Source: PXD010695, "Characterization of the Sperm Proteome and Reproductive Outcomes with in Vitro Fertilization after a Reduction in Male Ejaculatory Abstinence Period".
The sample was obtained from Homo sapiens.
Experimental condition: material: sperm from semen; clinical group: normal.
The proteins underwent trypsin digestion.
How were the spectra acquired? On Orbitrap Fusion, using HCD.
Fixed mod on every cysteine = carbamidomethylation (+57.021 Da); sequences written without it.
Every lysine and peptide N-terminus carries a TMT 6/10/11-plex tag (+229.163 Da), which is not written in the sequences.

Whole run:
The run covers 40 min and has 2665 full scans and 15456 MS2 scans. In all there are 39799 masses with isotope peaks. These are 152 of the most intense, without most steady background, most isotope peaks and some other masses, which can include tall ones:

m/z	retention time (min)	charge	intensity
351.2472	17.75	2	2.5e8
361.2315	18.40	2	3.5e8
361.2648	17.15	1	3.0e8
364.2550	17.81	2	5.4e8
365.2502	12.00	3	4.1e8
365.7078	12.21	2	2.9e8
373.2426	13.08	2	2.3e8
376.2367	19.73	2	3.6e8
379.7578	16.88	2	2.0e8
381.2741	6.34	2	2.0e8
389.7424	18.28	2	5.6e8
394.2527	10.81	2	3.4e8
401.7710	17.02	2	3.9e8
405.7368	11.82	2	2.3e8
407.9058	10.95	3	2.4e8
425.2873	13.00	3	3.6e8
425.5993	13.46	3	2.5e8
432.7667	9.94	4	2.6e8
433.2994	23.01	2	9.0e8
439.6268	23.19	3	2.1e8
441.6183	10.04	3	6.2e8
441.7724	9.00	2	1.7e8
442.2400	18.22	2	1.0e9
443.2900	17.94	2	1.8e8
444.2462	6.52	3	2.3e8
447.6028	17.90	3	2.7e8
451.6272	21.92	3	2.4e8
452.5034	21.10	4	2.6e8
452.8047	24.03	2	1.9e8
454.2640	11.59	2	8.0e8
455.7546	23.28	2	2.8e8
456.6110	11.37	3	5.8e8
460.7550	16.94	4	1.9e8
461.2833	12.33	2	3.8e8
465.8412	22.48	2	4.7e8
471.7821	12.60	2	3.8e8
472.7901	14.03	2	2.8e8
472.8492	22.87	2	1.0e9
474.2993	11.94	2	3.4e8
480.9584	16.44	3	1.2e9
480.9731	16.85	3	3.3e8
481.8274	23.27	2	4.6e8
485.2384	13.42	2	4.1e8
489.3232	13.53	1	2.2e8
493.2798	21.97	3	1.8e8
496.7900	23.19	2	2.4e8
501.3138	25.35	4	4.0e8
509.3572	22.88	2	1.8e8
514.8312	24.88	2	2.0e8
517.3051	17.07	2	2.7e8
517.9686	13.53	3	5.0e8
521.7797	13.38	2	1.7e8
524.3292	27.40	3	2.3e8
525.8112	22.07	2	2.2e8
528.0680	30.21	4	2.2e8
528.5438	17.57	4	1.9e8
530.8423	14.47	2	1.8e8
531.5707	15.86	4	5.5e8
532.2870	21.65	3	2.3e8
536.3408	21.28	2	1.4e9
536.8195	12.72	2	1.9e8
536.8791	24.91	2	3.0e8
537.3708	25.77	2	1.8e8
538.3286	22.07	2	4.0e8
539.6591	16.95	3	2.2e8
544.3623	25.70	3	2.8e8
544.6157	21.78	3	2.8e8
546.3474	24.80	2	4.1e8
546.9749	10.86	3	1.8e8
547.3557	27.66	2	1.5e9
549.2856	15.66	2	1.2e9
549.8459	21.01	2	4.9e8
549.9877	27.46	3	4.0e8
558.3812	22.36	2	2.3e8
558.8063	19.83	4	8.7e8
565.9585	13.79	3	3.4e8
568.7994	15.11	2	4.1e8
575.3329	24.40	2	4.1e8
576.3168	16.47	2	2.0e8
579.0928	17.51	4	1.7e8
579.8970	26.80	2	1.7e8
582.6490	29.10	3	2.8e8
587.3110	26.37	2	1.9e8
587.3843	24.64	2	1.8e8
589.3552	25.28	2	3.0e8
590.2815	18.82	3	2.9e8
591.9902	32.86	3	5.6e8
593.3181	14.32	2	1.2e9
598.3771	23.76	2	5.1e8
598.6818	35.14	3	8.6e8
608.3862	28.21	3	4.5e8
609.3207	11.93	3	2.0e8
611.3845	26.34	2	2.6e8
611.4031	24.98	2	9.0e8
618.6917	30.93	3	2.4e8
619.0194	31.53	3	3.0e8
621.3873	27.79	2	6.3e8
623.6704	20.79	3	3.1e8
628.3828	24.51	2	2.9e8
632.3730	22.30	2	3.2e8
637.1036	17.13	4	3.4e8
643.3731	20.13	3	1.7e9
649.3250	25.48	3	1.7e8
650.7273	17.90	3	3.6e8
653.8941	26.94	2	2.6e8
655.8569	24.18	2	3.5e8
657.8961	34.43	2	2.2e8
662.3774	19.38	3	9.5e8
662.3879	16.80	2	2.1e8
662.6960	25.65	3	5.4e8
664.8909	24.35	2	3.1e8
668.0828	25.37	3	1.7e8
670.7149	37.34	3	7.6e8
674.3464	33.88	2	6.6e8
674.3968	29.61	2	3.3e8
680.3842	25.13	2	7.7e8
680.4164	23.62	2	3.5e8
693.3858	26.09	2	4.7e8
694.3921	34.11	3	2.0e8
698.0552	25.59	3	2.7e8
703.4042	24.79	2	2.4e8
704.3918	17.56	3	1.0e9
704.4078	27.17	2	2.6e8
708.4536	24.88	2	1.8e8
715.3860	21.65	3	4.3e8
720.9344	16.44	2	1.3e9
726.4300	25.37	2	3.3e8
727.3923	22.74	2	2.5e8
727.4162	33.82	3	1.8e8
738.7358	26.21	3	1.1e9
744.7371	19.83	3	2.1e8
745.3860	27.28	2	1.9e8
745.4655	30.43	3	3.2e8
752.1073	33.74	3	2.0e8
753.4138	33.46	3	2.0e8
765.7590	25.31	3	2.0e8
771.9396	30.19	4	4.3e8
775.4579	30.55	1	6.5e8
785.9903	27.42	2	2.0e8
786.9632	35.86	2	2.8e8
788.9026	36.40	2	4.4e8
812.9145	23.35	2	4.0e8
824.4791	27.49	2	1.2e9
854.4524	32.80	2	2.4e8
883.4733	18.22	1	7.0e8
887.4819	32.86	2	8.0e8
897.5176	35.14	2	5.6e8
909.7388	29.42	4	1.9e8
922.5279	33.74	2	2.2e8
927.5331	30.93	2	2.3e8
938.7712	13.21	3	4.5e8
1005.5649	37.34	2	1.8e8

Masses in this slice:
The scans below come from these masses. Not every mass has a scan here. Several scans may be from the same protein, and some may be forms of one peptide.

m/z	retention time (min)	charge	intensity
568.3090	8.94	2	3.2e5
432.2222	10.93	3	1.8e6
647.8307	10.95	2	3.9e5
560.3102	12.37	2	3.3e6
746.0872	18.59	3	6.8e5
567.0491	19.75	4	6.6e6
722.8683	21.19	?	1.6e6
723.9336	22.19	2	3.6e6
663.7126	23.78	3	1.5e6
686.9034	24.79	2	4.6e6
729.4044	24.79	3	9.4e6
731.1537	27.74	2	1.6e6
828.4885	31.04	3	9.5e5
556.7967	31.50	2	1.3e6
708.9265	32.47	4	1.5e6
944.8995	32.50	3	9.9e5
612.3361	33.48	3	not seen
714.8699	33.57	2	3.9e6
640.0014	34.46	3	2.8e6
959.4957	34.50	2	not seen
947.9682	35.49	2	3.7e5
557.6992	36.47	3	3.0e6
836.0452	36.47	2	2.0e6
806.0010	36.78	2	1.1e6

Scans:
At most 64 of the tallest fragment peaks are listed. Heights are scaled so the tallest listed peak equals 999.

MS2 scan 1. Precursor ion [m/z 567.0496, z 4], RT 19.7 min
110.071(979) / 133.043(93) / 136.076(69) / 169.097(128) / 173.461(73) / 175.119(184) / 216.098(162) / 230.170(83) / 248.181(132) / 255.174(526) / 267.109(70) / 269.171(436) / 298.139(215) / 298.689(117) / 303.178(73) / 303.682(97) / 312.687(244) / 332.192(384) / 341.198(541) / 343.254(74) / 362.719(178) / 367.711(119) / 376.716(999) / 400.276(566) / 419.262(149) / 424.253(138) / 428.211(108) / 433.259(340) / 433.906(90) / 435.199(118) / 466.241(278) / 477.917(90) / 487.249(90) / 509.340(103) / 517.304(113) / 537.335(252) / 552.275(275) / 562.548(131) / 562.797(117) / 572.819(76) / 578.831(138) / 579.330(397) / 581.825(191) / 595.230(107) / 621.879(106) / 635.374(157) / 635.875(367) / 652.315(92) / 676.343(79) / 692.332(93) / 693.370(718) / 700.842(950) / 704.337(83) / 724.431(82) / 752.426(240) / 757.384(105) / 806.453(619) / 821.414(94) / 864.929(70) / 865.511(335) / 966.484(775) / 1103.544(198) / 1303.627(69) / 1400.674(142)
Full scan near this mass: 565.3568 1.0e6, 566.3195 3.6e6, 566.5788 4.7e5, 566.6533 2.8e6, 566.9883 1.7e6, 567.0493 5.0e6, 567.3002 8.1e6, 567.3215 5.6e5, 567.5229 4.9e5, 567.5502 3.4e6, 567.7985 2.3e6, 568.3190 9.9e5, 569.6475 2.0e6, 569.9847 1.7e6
Annotation: 110.071 is immonium H, 133.043 is immonium C(cam), 136.076 is immonium Y, 169.097 is int PA, 175.119 is y1, 216.098 is int SGA, 230.170 is whole tag, 267.109 is int EH, 269.171 is b3^2+, 298.139 is int PAE, 303.178 is y2, 303.682 is b4-H2O^2+, 312.687 is b4^2+, 332.192 is b5-H2O^2+, 341.198 is b5^2+, 343.254 is b1, 367.711 is b6-H2O^2+, 376.716 is b6^2+, 400.276 is b2, 424.253 is b7-H2O^2+, 433.259 is b7^2+, 433.906 is b11^3+, 435.199 is int PAEH, 466.241 is y3, 487.249 is b12^3+, 509.340 is a3, 517.304 is b9^2+, 537.335 is b3, 552.275 is y8^2+, 562.548 is prec-H2O^4+, 562.797 is prec-NH3^4+, 572.819 is b10-H2O^2+, 579.330 is y4, 581.825 is b10^2+, 595.230 is int PAEHC, 652.315 is y10^2+, 676.343 is y5-NH3, 692.332 is y11-NH3^2+, 693.370 is y5, 700.842 is y11^2+, 724.431 is a6, 752.426 is b6, 757.384 is y12^2+, 806.453 is y6, 821.414 is y14^2+, 864.929 is y15^2+, 865.511 is b7, 966.484 is y7, 1103.544 is y8, 1303.627 is y10, 1400.674 is y11
Top candidate: LGHSGALPAEHCINIYQR (very strong)

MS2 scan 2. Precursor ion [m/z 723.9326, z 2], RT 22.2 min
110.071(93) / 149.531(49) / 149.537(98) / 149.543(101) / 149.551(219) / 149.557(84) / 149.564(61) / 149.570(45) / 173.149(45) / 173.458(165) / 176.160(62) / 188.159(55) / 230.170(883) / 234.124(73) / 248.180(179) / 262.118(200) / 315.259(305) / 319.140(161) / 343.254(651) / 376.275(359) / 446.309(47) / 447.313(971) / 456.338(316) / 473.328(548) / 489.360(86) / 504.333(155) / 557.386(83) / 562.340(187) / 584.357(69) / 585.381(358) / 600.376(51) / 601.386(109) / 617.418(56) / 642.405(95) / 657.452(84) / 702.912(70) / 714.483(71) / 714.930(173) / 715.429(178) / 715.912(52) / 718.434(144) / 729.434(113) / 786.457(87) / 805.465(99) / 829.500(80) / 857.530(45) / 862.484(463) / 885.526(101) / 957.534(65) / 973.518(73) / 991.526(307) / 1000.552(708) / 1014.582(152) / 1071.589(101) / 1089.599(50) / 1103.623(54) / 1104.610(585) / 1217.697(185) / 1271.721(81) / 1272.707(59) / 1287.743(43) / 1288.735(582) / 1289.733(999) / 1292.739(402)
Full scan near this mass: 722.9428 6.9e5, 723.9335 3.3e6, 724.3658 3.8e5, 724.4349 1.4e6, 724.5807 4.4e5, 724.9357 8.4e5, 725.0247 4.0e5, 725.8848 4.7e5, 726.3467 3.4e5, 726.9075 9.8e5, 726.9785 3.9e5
Annotation: 230.170 is whole tag, 315.259 is a1, 343.254 is b1, 376.275 is y1, 447.313 is y2, 456.338 is b2, 557.386 is a3, 562.340 is y3, 585.381 is b3, 642.405 is b4, 714.930 is prec-H2O^2+, 715.429 is prec-H2O^2+ 13C, 718.434 is y5, 729.434 is b5, 786.457 is b6, 805.465 is y6, 857.530 is a7, 862.484 is y7, 885.526 is b7, 973.518 is y8-H2O, 991.526 is y8, 1000.552 is b8, 1071.589 is b9, 1104.610 is y9
Top candidate: ILEGSGVDAK (very strong)

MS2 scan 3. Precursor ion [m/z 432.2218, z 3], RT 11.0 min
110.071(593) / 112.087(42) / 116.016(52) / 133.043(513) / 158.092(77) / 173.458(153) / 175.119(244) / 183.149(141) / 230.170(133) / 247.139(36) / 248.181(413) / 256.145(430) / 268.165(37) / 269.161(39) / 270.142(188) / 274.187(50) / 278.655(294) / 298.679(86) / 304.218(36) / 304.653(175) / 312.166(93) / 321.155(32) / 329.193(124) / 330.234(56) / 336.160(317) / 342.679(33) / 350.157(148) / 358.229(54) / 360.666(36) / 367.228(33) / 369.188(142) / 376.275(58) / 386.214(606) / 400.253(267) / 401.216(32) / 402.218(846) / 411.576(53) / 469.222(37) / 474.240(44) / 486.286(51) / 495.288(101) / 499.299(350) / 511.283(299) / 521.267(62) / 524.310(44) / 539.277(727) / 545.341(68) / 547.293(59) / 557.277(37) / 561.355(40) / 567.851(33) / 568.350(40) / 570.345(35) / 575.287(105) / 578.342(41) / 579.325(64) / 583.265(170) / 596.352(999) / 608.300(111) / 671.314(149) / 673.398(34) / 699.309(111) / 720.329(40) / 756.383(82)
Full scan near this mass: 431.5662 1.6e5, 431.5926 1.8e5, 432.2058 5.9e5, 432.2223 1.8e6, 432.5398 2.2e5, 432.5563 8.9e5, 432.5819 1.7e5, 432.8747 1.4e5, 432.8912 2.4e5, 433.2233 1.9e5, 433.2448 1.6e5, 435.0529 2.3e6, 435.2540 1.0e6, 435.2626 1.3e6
Annotation: 110.071 is immonium H, 112.087 is immonium R-NH3, 133.043 is immonium C(cam), 158.092 is y1-NH3, 175.119 is y1, 230.170 is whole tag, 268.165 is int PLG, 270.142 is b3^2+, 298.679 is y6^2+, 312.166 is y3-NH3, 329.193 is y3, 350.157 is b4^2+, 369.188 is y4-NH3, 386.214 is y4, 402.218 is b2, 499.299 is y5, 511.283 is a3, 521.267 is b3-H2O, 539.277 is b3, 579.325 is y6-NH3, 596.352 is y6, 671.314 is a4, 699.309 is b4, 756.383 is y7
Top candidate: GDHCPLGPGR (very strong)

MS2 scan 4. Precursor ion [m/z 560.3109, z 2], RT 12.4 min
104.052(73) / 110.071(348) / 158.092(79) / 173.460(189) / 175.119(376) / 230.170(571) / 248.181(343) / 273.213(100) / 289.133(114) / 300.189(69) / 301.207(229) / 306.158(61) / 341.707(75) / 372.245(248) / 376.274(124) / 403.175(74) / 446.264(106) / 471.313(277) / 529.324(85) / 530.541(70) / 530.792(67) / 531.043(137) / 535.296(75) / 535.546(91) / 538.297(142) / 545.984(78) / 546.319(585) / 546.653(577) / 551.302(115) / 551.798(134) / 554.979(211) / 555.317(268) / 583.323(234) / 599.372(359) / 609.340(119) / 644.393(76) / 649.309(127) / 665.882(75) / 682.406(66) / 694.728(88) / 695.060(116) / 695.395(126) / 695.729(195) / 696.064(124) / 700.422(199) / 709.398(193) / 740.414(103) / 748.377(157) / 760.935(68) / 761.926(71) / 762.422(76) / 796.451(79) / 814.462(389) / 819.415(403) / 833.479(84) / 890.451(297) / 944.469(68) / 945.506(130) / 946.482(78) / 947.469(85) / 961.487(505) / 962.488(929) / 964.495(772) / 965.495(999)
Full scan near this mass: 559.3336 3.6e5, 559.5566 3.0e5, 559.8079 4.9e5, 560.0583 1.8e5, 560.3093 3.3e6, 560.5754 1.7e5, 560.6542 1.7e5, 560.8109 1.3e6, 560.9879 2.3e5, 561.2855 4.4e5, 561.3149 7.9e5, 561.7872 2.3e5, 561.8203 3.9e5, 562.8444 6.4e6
Annotation: 104.052 is immonium M, 158.092 is y1-NH3, 175.119 is y1, 230.170 is whole tag, 273.213 is a1, 289.133 is y2-NH3, 301.207 is b1, 306.158 is y2, 372.245 is b2, 403.175 is y3-NH3, 471.313 is b3, 551.302 is prec-H2O^2+, 551.798 is prec-NH3^2+, 599.372 is b4, 649.309 is y5, 682.406 is b5-H2O, 700.422 is b5, 748.377 is y6, 796.451 is b6-H2O, 814.462 is b6, 819.415 is y7, 945.506 is b7
Top candidate: AAVQTNMR (very strong)

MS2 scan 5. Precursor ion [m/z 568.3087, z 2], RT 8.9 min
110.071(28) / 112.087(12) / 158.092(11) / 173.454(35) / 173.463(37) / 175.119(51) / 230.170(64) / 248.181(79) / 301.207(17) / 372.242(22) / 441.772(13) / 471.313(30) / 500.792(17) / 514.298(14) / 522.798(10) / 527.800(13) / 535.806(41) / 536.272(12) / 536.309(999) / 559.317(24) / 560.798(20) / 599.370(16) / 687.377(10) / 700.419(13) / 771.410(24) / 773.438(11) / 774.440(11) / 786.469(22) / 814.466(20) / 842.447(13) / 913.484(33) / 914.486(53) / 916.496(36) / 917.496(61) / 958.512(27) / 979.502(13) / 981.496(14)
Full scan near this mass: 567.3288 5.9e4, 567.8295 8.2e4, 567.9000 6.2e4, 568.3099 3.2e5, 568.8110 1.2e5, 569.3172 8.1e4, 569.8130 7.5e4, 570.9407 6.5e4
Relative to scan 4, this peptide measures about 16.00 Da heavier. Shared peaks include that scan's b1, b2, b3, b4, b5, b6 and y1.
Annotation: 112.087 is immonium R-NH3, 158.092 is y1-NH3, 175.119 is y1, 230.170 is whole tag, 301.207 is b1, 372.242 is b2, 471.313 is b3, 536.309 is prec-CH4SO^2+, 599.370 is b4, 700.419 is b5, 771.410 is y7-CH4SO, 786.469 is a6, 814.466 is b6
Top candidate: AAVQTNM(ox)R (strong)

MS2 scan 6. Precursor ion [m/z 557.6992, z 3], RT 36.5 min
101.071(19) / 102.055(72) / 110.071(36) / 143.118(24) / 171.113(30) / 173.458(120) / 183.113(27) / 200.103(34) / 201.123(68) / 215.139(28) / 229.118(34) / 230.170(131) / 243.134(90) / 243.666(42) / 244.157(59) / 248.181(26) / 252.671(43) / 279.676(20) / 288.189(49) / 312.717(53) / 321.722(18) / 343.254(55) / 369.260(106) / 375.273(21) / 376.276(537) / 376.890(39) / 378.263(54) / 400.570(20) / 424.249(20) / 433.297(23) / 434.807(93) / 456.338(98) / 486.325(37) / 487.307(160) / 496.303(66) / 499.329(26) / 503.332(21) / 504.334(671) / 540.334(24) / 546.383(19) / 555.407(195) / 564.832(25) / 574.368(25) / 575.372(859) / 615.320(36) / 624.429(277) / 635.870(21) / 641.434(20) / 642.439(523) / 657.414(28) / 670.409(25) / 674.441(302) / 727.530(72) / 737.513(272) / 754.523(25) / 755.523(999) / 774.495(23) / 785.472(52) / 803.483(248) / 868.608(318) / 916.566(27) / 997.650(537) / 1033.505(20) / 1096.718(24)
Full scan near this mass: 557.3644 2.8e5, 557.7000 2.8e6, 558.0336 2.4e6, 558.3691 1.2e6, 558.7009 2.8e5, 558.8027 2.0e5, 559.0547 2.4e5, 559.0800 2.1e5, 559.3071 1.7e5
Annotation: 101.071 is immonium Q, 102.055 is immonium E, 143.118 is int VA-CO, 171.113 is int VA, 183.113 is int SL-H2O, 200.103 is int AQ, 201.123 is int SL, 215.139 is int IE-CO, 229.118 is int EV, 230.170 is whole tag, 243.134 is int IE, 244.157 is y2-NH3^2+, 252.671 is y2^2+, 279.676 is y3-NH3^2+, 288.189 is y3^2+, 343.254 is b1, 376.276 is y1, 456.338 is b2, 486.325 is y2-H2O, 487.307 is y2-NH3, 504.334 is y2, 555.407 is b3, 575.372 is y3, 624.429 is b4-H2O, 642.439 is b4, 657.414 is y4-NH3, 674.441 is y4, 727.530 is a5, 737.513 is b5-H2O, 755.523 is b5, 785.472 is y5-H2O, 803.483 is y5, 868.608 is b6, 916.566 is y6, 997.650 is b7, 1096.718 is b8
Top candidate: ILVSLIEVAQK (very strong)

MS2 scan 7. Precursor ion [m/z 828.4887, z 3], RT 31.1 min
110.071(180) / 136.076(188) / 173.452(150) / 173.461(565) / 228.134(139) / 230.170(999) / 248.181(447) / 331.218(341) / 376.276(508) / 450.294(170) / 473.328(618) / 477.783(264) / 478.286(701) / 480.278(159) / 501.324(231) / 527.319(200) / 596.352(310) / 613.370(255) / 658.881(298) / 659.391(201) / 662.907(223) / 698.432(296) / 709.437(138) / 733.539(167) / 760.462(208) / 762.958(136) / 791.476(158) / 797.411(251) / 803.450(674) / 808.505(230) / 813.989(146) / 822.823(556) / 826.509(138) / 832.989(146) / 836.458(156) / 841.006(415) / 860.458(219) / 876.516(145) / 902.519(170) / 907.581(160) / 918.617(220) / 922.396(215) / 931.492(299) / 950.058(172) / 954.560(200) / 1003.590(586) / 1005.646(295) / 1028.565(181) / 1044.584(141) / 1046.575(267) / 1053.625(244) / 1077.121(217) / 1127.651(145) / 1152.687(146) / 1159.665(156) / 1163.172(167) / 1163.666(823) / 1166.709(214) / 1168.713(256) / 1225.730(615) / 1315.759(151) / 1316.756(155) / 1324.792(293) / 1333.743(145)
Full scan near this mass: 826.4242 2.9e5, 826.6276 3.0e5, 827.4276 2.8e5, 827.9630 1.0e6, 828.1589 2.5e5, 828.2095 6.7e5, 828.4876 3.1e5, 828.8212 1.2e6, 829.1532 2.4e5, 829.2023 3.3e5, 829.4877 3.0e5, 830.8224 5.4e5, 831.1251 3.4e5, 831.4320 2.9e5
Annotation: 136.076 is immonium Y, 230.170 is whole tag, 331.218 is b1, 376.276 is y1, 450.294 is a2, 478.286 is b2, 613.370 is y7^2+, 662.907 is y8^2+, 733.539 is y2, 762.958 is y10^2+, 791.476 is y11^2+, 803.450 is b5, 822.823 is prec-NH3^3+, 841.006 is y12^2+, 902.519 is b6, 918.617 is y4, 1003.590 is y15^2+, 1005.646 is y5, 1028.565 is b8-H2O, 1046.575 is b8, 1077.121 is y16^2+, 1159.665 is b9, 1168.713 is y6, 1225.730 is y7, 1315.759 is b11, 1316.756 is b11 13C, 1324.792 is y8
Top candidate: TFPLDVGSIVGYSGQKK (very strong)

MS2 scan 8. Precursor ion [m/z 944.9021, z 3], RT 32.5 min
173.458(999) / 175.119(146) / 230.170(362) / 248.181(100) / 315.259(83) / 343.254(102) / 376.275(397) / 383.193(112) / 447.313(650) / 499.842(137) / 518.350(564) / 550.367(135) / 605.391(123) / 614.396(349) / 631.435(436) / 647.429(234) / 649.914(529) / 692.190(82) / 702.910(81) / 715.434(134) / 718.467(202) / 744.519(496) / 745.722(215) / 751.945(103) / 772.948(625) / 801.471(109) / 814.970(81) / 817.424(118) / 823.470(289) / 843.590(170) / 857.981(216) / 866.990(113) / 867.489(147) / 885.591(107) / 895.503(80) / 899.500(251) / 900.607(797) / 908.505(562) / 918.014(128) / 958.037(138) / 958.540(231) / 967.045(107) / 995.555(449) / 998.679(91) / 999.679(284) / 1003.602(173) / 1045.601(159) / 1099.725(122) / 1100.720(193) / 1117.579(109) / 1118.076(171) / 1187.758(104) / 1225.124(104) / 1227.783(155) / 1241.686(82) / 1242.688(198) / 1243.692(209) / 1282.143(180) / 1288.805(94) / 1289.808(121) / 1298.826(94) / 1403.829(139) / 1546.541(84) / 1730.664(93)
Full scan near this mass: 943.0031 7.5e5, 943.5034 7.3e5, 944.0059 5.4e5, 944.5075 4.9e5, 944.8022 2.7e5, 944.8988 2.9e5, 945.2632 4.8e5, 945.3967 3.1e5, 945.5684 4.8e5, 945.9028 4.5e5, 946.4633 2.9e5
Annotation: 230.170 is whole tag, 376.275 is y1, 447.313 is y2, 499.842 is b5^2+, 518.350 is y3, 550.367 is b6^2+, 605.391 is b7-H2O^2+, 614.396 is b7^2+, 631.435 is y4, 649.914 is b8^2+, 715.434 is b9^2+, 744.519 is y5, 772.948 is b10^2+, 823.470 is b11^2+, 843.590 is y6, 857.981 is b12-H2O^2+, 866.990 is b12^2+, 867.489 is y15^2+, 885.591 is b4, 900.607 is y7, 908.505 is b13-H2O^2+, 918.014 is y16^2+, 958.037 is b14-H2O^2+, 958.540 is b14-NH3^2+, 967.045 is b14^2+, 995.555 is b15^2+, 998.679 is b5, 999.679 is y8, 1099.725 is b6, 1100.720 is y9, 1187.758 is y10, 1227.783 is b7, 1288.805 is y11, 1289.808 is y11 13C, 1298.826 is b8, 1403.829 is y12
Top candidate: KAVQLTQAMDTSTVGVLLAAK (very strong)

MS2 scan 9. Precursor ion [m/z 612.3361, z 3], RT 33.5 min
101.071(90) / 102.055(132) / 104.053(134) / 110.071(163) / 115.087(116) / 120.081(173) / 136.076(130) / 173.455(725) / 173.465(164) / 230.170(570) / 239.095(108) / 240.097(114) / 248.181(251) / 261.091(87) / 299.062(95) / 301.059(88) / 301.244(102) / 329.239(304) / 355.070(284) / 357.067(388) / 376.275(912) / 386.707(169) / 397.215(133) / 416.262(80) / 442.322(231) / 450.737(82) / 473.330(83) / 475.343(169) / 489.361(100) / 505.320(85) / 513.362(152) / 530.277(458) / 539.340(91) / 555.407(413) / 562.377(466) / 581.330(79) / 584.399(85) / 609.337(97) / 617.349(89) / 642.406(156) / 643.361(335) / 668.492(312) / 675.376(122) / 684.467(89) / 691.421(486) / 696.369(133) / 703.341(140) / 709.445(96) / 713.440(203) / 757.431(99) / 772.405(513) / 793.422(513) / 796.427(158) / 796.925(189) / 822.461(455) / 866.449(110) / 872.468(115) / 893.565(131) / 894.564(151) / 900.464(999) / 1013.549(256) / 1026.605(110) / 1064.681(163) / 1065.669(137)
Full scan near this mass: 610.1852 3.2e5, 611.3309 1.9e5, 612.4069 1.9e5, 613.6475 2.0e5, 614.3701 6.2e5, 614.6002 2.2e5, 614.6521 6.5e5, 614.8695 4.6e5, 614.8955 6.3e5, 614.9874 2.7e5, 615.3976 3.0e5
Annotation: 101.071 is immonium Q, 102.055 is immonium E, 104.053 is immonium M, 230.170 is whole tag, 376.275 is y1, 475.343 is y2, 530.277 is b3, 562.377 is y3, 643.361 is b4, 691.421 is y4, 772.405 is b5, 822.461 is y5, 872.468 is a6, 900.464 is b6, 1013.549 is b7
Top candidate: ANDLEQIMESVK (very strong)

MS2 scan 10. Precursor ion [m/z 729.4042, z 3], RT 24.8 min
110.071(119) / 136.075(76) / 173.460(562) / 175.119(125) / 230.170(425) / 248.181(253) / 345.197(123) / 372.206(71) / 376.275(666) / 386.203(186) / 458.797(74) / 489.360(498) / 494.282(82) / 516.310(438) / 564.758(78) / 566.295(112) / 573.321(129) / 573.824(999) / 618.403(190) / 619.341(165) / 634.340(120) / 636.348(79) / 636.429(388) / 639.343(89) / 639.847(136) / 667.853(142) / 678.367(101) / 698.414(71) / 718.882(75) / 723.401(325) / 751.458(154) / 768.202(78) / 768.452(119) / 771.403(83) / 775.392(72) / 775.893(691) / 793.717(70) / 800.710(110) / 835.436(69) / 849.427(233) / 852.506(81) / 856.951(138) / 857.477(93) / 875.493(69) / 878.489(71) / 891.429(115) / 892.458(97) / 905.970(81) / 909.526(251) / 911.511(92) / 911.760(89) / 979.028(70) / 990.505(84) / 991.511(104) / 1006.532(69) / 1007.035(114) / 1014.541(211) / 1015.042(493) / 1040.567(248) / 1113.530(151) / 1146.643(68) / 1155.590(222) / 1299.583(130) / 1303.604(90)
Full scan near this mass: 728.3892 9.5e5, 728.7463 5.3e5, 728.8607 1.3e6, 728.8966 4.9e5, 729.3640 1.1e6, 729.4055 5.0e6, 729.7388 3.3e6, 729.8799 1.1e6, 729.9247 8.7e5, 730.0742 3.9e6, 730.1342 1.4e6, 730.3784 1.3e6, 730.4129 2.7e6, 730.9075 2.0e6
Annotation: 230.170 is whole tag, 376.275 is y1, 458.797 is b4^2+, 489.360 is y2, 516.310 is b5^2+, 573.824 is b6^2+, 636.429 is y3, 639.343 is b7^2+, 639.847 is b7^2+ 13C, 667.853 is b8^2+, 723.401 is prec-H2O^3+, 751.458 is y4, 775.893 is b10^2+, 849.427 is b11^2+, 852.506 is y5, 905.970 is b12^2+, 909.526 is y6, 1040.567 is y7, 1146.643 is b6, 1155.590 is y8
Top candidate: LKSEDDMGTDFIK (very strong)

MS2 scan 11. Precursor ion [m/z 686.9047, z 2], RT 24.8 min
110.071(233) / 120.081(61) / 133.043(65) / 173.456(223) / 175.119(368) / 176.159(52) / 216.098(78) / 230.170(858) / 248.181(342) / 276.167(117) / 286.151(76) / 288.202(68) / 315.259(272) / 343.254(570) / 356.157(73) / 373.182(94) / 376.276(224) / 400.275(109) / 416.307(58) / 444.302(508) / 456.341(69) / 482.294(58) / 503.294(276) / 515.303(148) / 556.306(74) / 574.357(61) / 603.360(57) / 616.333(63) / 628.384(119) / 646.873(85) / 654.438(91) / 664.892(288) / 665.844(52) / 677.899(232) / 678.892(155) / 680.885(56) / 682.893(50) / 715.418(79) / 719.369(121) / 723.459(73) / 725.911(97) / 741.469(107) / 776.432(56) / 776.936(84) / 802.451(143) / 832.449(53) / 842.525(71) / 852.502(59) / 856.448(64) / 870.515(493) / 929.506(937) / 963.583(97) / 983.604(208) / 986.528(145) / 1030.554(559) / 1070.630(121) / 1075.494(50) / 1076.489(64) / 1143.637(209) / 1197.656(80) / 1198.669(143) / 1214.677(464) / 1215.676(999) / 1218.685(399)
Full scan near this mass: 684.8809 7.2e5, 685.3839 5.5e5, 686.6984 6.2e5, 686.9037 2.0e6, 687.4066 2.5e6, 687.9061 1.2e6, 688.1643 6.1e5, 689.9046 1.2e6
Annotation: 175.119 is y1, 216.098 is int SQ, 230.170 is whole tag, 286.151 is y2-NH3, 315.259 is a1, 343.254 is b1, 373.182 is y3-NH3, 416.307 is a2, 444.302 is b2, 503.294 is y4, 654.438 is b4, 677.899 is prec-H2O^2+, 719.369 is y6, 723.459 is b5-H2O, 741.469 is b5, 832.449 is y7, 852.502 is b6-H2O, 870.515 is b6, 929.506 is y8, 983.604 is b7, 1030.554 is y9, 1070.630 is b8
Top candidate: LTPLSEISQR (very strong)

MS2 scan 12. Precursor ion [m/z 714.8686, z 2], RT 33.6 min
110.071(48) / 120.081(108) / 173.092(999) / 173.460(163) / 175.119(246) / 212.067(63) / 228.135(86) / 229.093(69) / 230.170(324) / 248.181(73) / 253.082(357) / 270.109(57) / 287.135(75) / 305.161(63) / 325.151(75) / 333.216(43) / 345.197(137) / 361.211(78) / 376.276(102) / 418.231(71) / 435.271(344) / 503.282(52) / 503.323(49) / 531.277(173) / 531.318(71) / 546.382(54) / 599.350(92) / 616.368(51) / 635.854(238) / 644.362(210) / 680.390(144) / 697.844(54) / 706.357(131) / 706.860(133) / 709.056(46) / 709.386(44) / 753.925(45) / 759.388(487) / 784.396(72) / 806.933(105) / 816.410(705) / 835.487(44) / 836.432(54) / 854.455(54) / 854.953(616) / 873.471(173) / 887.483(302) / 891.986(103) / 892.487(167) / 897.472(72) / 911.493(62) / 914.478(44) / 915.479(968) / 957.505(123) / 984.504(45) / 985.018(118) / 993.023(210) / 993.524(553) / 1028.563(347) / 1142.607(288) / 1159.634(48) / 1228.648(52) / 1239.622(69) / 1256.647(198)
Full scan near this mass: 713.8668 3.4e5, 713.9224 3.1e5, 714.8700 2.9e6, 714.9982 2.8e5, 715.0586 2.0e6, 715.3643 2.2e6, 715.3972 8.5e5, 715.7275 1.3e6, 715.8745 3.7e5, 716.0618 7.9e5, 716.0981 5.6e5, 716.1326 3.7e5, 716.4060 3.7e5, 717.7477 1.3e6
Annotation: 173.092 is y2, 228.135 is int LN, 229.093 is int NN, 230.170 is whole tag, 270.109 is y3-NH3, 287.135 is y3, 345.197 is b1, 503.282 is a2, 531.277 is b2, 616.368 is a3, 644.362 is b3, 706.357 is prec-NH3^2+, 706.860 is prec-NH3^2+ 13C, 759.388 is b4, 816.410 is b5, 887.483 is a6, 897.472 is b6-H2O, 915.479 is b6, 1028.563 is b7, 1142.607 is b8, 1228.648 is a9, 1239.622 is b9-NH3, 1256.647 is b9
Top candidate: DWIDGVLNNPG (very strong)

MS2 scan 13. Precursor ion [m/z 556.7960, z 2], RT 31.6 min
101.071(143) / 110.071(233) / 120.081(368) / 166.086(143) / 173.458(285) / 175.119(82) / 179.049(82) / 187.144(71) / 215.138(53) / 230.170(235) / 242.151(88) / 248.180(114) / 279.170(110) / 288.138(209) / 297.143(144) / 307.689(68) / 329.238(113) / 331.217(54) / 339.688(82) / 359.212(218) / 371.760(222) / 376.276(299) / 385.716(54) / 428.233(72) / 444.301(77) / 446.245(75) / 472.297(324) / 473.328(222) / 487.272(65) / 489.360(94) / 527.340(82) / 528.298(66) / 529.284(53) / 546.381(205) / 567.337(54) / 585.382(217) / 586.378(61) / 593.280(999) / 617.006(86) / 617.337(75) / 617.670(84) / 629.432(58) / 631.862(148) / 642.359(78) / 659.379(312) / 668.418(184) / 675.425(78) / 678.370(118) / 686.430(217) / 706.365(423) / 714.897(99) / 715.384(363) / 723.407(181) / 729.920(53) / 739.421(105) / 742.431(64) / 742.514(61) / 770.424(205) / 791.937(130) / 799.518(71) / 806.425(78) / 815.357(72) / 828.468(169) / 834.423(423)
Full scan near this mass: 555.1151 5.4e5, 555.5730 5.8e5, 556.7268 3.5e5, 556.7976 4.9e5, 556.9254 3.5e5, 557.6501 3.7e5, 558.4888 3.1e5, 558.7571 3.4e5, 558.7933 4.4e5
Annotation: 101.071 is immonium Q, 120.081 is immonium F, 166.086 is y1, 230.170 is whole tag, 279.170 is y2, 331.217 is a1, 359.212 is b1, 428.233 is b2-H2O, 446.245 is b2, 529.284 is b3-CH4SO, 593.280 is b3, 678.370 is a4, 706.365 is b4, 770.424 is b5-CH4SO, 806.425 is a5, 834.423 is b5
Top candidate: ESM(ox)IQLF (very strong)

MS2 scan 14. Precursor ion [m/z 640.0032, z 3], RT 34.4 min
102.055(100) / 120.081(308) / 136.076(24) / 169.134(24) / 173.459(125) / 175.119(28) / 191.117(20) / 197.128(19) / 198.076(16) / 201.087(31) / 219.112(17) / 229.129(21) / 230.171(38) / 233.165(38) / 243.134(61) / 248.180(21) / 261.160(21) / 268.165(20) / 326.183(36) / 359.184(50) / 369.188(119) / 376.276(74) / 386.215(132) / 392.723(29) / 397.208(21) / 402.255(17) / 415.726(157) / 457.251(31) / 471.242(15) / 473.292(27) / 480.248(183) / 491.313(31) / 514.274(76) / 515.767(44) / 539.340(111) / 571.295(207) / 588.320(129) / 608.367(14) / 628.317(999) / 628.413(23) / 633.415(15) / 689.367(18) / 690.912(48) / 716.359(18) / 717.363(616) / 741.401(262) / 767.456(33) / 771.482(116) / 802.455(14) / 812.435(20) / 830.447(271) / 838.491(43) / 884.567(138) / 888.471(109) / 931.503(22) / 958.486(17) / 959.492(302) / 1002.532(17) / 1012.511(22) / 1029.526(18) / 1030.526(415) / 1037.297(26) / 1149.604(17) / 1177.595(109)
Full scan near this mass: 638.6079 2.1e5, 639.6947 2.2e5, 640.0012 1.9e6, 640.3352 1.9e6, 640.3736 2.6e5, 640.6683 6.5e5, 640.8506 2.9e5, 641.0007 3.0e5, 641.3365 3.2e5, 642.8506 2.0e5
Annotation: 102.055 is immonium E, 120.081 is immonium F, 175.119 is y1, 191.117 is int AF-CO, 201.087 is int EA, 219.112 is int AF, 229.129 is y5^2+, 230.171 is whole tag, 233.165 is int FL-CO, 243.134 is int EL, 261.160 is int FL, 369.188 is y4-NH3, 386.215 is y4, 402.255 is b2, 457.251 is y5, 473.292 is b3, 514.274 is y6, 571.295 is y7, 588.320 is b4, 628.317 is y8, 689.367 is a5, 717.363 is b5, 741.401 is y9, 802.455 is a6, 812.435 is b6-H2O, 830.447 is b6, 888.471 is y10, 959.492 is b7, 1002.532 is a8, 1012.511 is b8-H2O, 1030.526 is b8, 1149.604 is a9, 1177.595 is b9
Top candidate: TAADELEAFLGGGAPGGR (very strong)

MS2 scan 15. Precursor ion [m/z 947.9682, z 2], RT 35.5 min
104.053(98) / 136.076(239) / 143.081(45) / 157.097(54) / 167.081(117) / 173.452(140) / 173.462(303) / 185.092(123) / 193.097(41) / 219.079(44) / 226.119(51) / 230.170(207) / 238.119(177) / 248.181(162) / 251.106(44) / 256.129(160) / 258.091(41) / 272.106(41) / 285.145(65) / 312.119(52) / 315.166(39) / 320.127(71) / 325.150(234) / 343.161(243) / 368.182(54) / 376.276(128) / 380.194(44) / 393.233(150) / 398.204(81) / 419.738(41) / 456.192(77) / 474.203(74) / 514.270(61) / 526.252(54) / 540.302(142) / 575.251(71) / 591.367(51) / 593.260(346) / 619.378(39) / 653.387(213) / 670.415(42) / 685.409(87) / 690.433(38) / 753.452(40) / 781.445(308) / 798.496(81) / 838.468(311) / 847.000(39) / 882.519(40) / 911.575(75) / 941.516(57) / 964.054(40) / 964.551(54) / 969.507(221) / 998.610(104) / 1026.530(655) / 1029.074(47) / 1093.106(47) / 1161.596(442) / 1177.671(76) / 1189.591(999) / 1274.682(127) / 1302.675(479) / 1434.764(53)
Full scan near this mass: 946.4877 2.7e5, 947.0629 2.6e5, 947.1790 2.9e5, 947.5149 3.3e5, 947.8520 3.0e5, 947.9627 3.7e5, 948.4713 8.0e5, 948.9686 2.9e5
Annotation: 104.053 is immonium M, 136.076 is immonium Y, 157.097 is int PS-CO, 167.081 is int PS-H2O, 185.092 is int PS, 219.079 is int SM, 230.170 is whole tag, 238.119 is int PSA-H2O, 251.106 is y2, 256.129 is int PSA, 320.127 is y3-H2O, 343.161 is int PSAS, 393.233 is b1, 474.203 is int PSASM, 540.302 is b2, 575.251 is y6-H2O, 593.260 is y6, 653.387 is b3, 753.452 is a4, 781.445 is b4, 838.468 is b5, 941.516 is a6, 969.507 is b6, 1026.530 is b7, 1161.596 is a8, 1189.591 is b8, 1274.682 is a9, 1302.675 is b9
Top candidate: YFLQGMGYIPSASMT (very strong)

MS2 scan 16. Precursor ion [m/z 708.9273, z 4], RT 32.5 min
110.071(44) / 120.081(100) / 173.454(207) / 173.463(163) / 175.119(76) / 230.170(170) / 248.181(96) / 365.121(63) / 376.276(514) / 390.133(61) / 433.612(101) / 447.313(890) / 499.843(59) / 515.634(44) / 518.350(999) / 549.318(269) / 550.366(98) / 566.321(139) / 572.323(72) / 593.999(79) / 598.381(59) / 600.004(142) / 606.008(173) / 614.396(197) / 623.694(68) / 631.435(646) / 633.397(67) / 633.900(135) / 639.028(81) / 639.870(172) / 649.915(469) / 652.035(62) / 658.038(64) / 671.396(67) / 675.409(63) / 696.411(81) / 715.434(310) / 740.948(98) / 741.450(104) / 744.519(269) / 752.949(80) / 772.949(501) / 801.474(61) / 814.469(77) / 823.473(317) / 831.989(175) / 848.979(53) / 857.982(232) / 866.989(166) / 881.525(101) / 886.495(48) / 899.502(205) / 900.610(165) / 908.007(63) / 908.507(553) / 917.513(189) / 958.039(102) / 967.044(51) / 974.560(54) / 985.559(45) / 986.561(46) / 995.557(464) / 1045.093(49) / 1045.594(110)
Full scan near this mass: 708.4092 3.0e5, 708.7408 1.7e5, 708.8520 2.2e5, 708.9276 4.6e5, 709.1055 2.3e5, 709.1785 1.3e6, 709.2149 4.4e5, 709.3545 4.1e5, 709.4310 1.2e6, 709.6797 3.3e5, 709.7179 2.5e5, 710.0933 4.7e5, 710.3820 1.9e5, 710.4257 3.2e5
The same neutral mass as scan 8, in a different charge state and at about the same time. Recurring here: that scan's b14^2+, b15^2+, y1, y2, y3, y4, y5 and y7.
Annotation: 230.170 is whole tag, 376.276 is y1, 447.313 is y2, 499.843 is b5^2+, 518.350 is y3, 550.366 is b6^2+, 614.396 is b7^2+, 631.435 is y4, 649.915 is b8^2+, 715.434 is b9^2+, 744.519 is y5, 772.949 is b10^2+, 814.469 is b11-H2O^2+, 823.473 is b11^2+, 857.982 is b12-H2O^2+, 866.989 is b12^2+, 900.610 is y7, 908.507 is b13-H2O^2+, 917.513 is b13^2+, 958.039 is b14-H2O^2+, 967.044 is b14^2+, 974.560 is y17^2+, 986.561 is b15-H2O^2+, 995.557 is b15^2+, 1045.093 is b16^2+, 1045.594 is b16^2+ 13C
Top candidate: KAVQLTQAMDTSTVGVLLAAK (very strong)

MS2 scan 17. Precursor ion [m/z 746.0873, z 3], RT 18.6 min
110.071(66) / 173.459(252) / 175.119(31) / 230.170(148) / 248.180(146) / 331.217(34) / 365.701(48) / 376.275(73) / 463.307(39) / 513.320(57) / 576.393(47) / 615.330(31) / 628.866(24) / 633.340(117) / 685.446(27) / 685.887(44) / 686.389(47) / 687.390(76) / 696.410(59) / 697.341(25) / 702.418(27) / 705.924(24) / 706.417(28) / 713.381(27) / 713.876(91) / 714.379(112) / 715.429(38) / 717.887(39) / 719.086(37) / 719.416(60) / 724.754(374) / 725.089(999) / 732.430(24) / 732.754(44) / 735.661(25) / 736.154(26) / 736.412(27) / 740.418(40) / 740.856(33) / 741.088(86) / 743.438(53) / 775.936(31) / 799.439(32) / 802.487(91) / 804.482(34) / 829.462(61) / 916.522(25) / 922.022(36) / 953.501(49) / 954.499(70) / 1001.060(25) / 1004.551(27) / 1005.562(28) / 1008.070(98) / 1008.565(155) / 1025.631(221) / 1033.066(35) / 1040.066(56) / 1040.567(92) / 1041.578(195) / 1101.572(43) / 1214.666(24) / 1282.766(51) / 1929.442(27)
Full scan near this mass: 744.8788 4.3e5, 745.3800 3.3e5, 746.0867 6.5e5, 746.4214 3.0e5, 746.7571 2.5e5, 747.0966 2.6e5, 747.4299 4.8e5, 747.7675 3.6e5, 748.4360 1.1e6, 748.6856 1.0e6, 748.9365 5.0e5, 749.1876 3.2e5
Annotation: 230.170 is whole tag, 331.217 is b1, 376.275 is y1, 463.307 is y2, 576.393 is y3, 687.390 is b4, 717.887 is b8^2+, 724.754 is prec-CH4SO^3+, 740.418 is prec-NH3^3+, 802.487 is y5, 916.522 is y6
Top candidate: TLQDM(ox)EKNPELSK (strong)

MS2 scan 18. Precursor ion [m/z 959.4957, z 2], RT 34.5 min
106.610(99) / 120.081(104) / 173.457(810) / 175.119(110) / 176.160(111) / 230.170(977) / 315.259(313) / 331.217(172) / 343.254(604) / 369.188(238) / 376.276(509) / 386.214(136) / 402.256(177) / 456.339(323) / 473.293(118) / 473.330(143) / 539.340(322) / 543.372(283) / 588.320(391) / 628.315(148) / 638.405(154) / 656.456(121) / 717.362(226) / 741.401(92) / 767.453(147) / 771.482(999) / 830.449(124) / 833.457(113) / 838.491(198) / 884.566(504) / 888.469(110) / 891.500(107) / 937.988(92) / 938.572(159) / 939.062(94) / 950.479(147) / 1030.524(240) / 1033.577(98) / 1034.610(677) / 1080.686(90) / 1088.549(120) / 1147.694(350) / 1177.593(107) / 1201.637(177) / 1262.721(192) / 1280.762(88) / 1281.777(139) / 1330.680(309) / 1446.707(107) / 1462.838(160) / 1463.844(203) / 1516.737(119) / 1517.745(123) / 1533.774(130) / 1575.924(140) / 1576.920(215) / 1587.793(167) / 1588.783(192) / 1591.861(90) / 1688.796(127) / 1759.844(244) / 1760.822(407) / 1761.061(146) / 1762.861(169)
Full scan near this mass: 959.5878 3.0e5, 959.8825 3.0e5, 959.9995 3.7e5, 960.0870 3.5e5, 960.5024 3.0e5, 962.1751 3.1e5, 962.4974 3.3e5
Same neutral mass as scan 14, at another charge and at about the same time. Recurring here: scan 14's b6, b8, b9, y1, y4, y8, y9 and y10.
Annotation: 120.081 is immonium F, 175.119 is y1, 230.170 is whole tag, 331.217 is b1, 369.188 is y4-NH3, 386.214 is y4, 402.256 is b2, 473.293 is b3, 588.320 is b4, 628.315 is y8, 717.362 is b5, 741.401 is y9, 830.449 is b6, 888.469 is y10, 1030.524 is b8, 1088.549 is y12, 1177.593 is b9, 1201.637 is y13, 1330.680 is y14, 1516.737 is y16, 1517.745 is y16 13C, 1587.793 is y17, 1588.783 is y17 13C
Top candidate: TAADELEAFLGGGAPGGR (very strong)

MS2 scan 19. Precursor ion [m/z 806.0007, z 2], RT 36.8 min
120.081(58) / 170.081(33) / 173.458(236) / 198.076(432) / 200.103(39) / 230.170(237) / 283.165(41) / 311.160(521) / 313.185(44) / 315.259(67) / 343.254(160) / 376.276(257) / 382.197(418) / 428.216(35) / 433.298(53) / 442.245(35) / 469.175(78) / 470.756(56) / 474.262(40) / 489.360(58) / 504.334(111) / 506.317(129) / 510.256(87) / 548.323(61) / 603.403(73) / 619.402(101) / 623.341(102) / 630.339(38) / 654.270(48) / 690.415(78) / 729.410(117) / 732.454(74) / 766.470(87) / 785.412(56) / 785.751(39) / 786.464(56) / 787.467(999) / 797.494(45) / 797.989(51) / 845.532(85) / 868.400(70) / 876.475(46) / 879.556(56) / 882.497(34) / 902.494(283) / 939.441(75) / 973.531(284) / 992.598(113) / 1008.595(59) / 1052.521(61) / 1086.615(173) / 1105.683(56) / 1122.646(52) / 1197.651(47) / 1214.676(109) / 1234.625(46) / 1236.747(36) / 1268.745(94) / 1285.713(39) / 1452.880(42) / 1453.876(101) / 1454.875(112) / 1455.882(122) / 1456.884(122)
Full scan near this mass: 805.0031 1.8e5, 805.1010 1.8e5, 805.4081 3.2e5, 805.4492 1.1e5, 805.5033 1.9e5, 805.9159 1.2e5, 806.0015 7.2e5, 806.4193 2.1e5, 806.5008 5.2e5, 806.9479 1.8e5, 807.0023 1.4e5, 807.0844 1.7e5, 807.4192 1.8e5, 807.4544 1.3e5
Annotation: 120.081 is immonium F, 230.170 is whole tag, 315.259 is a1, 343.254 is b1, 376.276 is y1, 489.360 is y2, 506.317 is b2, 603.403 is y3, 619.402 is b3, 766.470 is b4, 797.494 is prec-NH3^2+, 797.989 is prec-NH3^2+ 13C, 845.532 is y5, 879.556 is b5, 992.598 is y6, 1008.595 is b6, 1105.683 is y7, 1122.646 is b7, 1268.745 is y8
Top candidate: LYLFLENLK (very strong)

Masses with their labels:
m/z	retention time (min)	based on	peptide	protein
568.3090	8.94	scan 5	AAVQTNM(ox)R	UBAC1
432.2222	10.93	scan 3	GDHCPLGPGR	GDF15
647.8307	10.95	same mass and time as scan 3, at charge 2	GDHCPLGPGR	GDF15
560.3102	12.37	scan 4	AAVQTNMR	UBAC1
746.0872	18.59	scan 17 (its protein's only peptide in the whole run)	TLQDM(ox)EKNPELSK	MIA3 (rests on one peptide)
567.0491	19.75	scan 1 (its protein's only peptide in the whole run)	LGHSGALPAEHCINIYQR	TKTL1 (rests on one peptide)
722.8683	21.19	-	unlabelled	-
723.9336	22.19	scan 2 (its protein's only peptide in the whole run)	ILEGSGVDAK	TCAF1 (rests on one peptide)
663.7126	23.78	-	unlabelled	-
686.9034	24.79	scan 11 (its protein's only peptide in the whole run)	LTPLSEISQR	DOCK9 (rests on one peptide)
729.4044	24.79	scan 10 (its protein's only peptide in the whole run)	LKSEDDMGTDFIK	CABS1 (rests on one peptide)
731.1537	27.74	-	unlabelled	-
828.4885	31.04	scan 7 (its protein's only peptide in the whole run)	TFPLDVGSIVGYSGQKK	PREP (rests on one peptide)
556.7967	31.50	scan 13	ESM(ox)IQLF	ADSS2 (or a close relative)
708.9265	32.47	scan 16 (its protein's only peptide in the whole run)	KAVQLTQAMDTSTVGVLLAAK	SEC31A (rests on one peptide)
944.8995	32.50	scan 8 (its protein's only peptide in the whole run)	KAVQLTQAMDTSTVGVLLAAK	SEC31A (rests on one peptide)
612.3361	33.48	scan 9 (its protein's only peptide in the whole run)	ANDLEQIMESVK	CEP70 (rests on one peptide)
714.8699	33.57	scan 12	DWIDGVLNNPG	AZU1
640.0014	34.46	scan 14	TAADELEAFLGGGAPGGR	RABL6
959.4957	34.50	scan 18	TAADELEAFLGGGAPGGR	RABL6
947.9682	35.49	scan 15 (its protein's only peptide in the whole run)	YFLQGMGYIPSASMT	NDRG3 (rests on one peptide)
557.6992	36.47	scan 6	ILVSLIEVAQK	UBAC1
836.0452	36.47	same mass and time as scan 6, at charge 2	ILVSLIEVAQK	UBAC1
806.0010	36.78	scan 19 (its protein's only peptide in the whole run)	LYLFLENLK	CATSPERB (rests on one peptide)

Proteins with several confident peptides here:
- Scans 4, 5 and 6: 2 peptides of Ubiquitin-associated domain-containing protein 1 (UBAC1, Q9BSL1). These scans cover residues 139-146 and 155-165 of its 405 residues.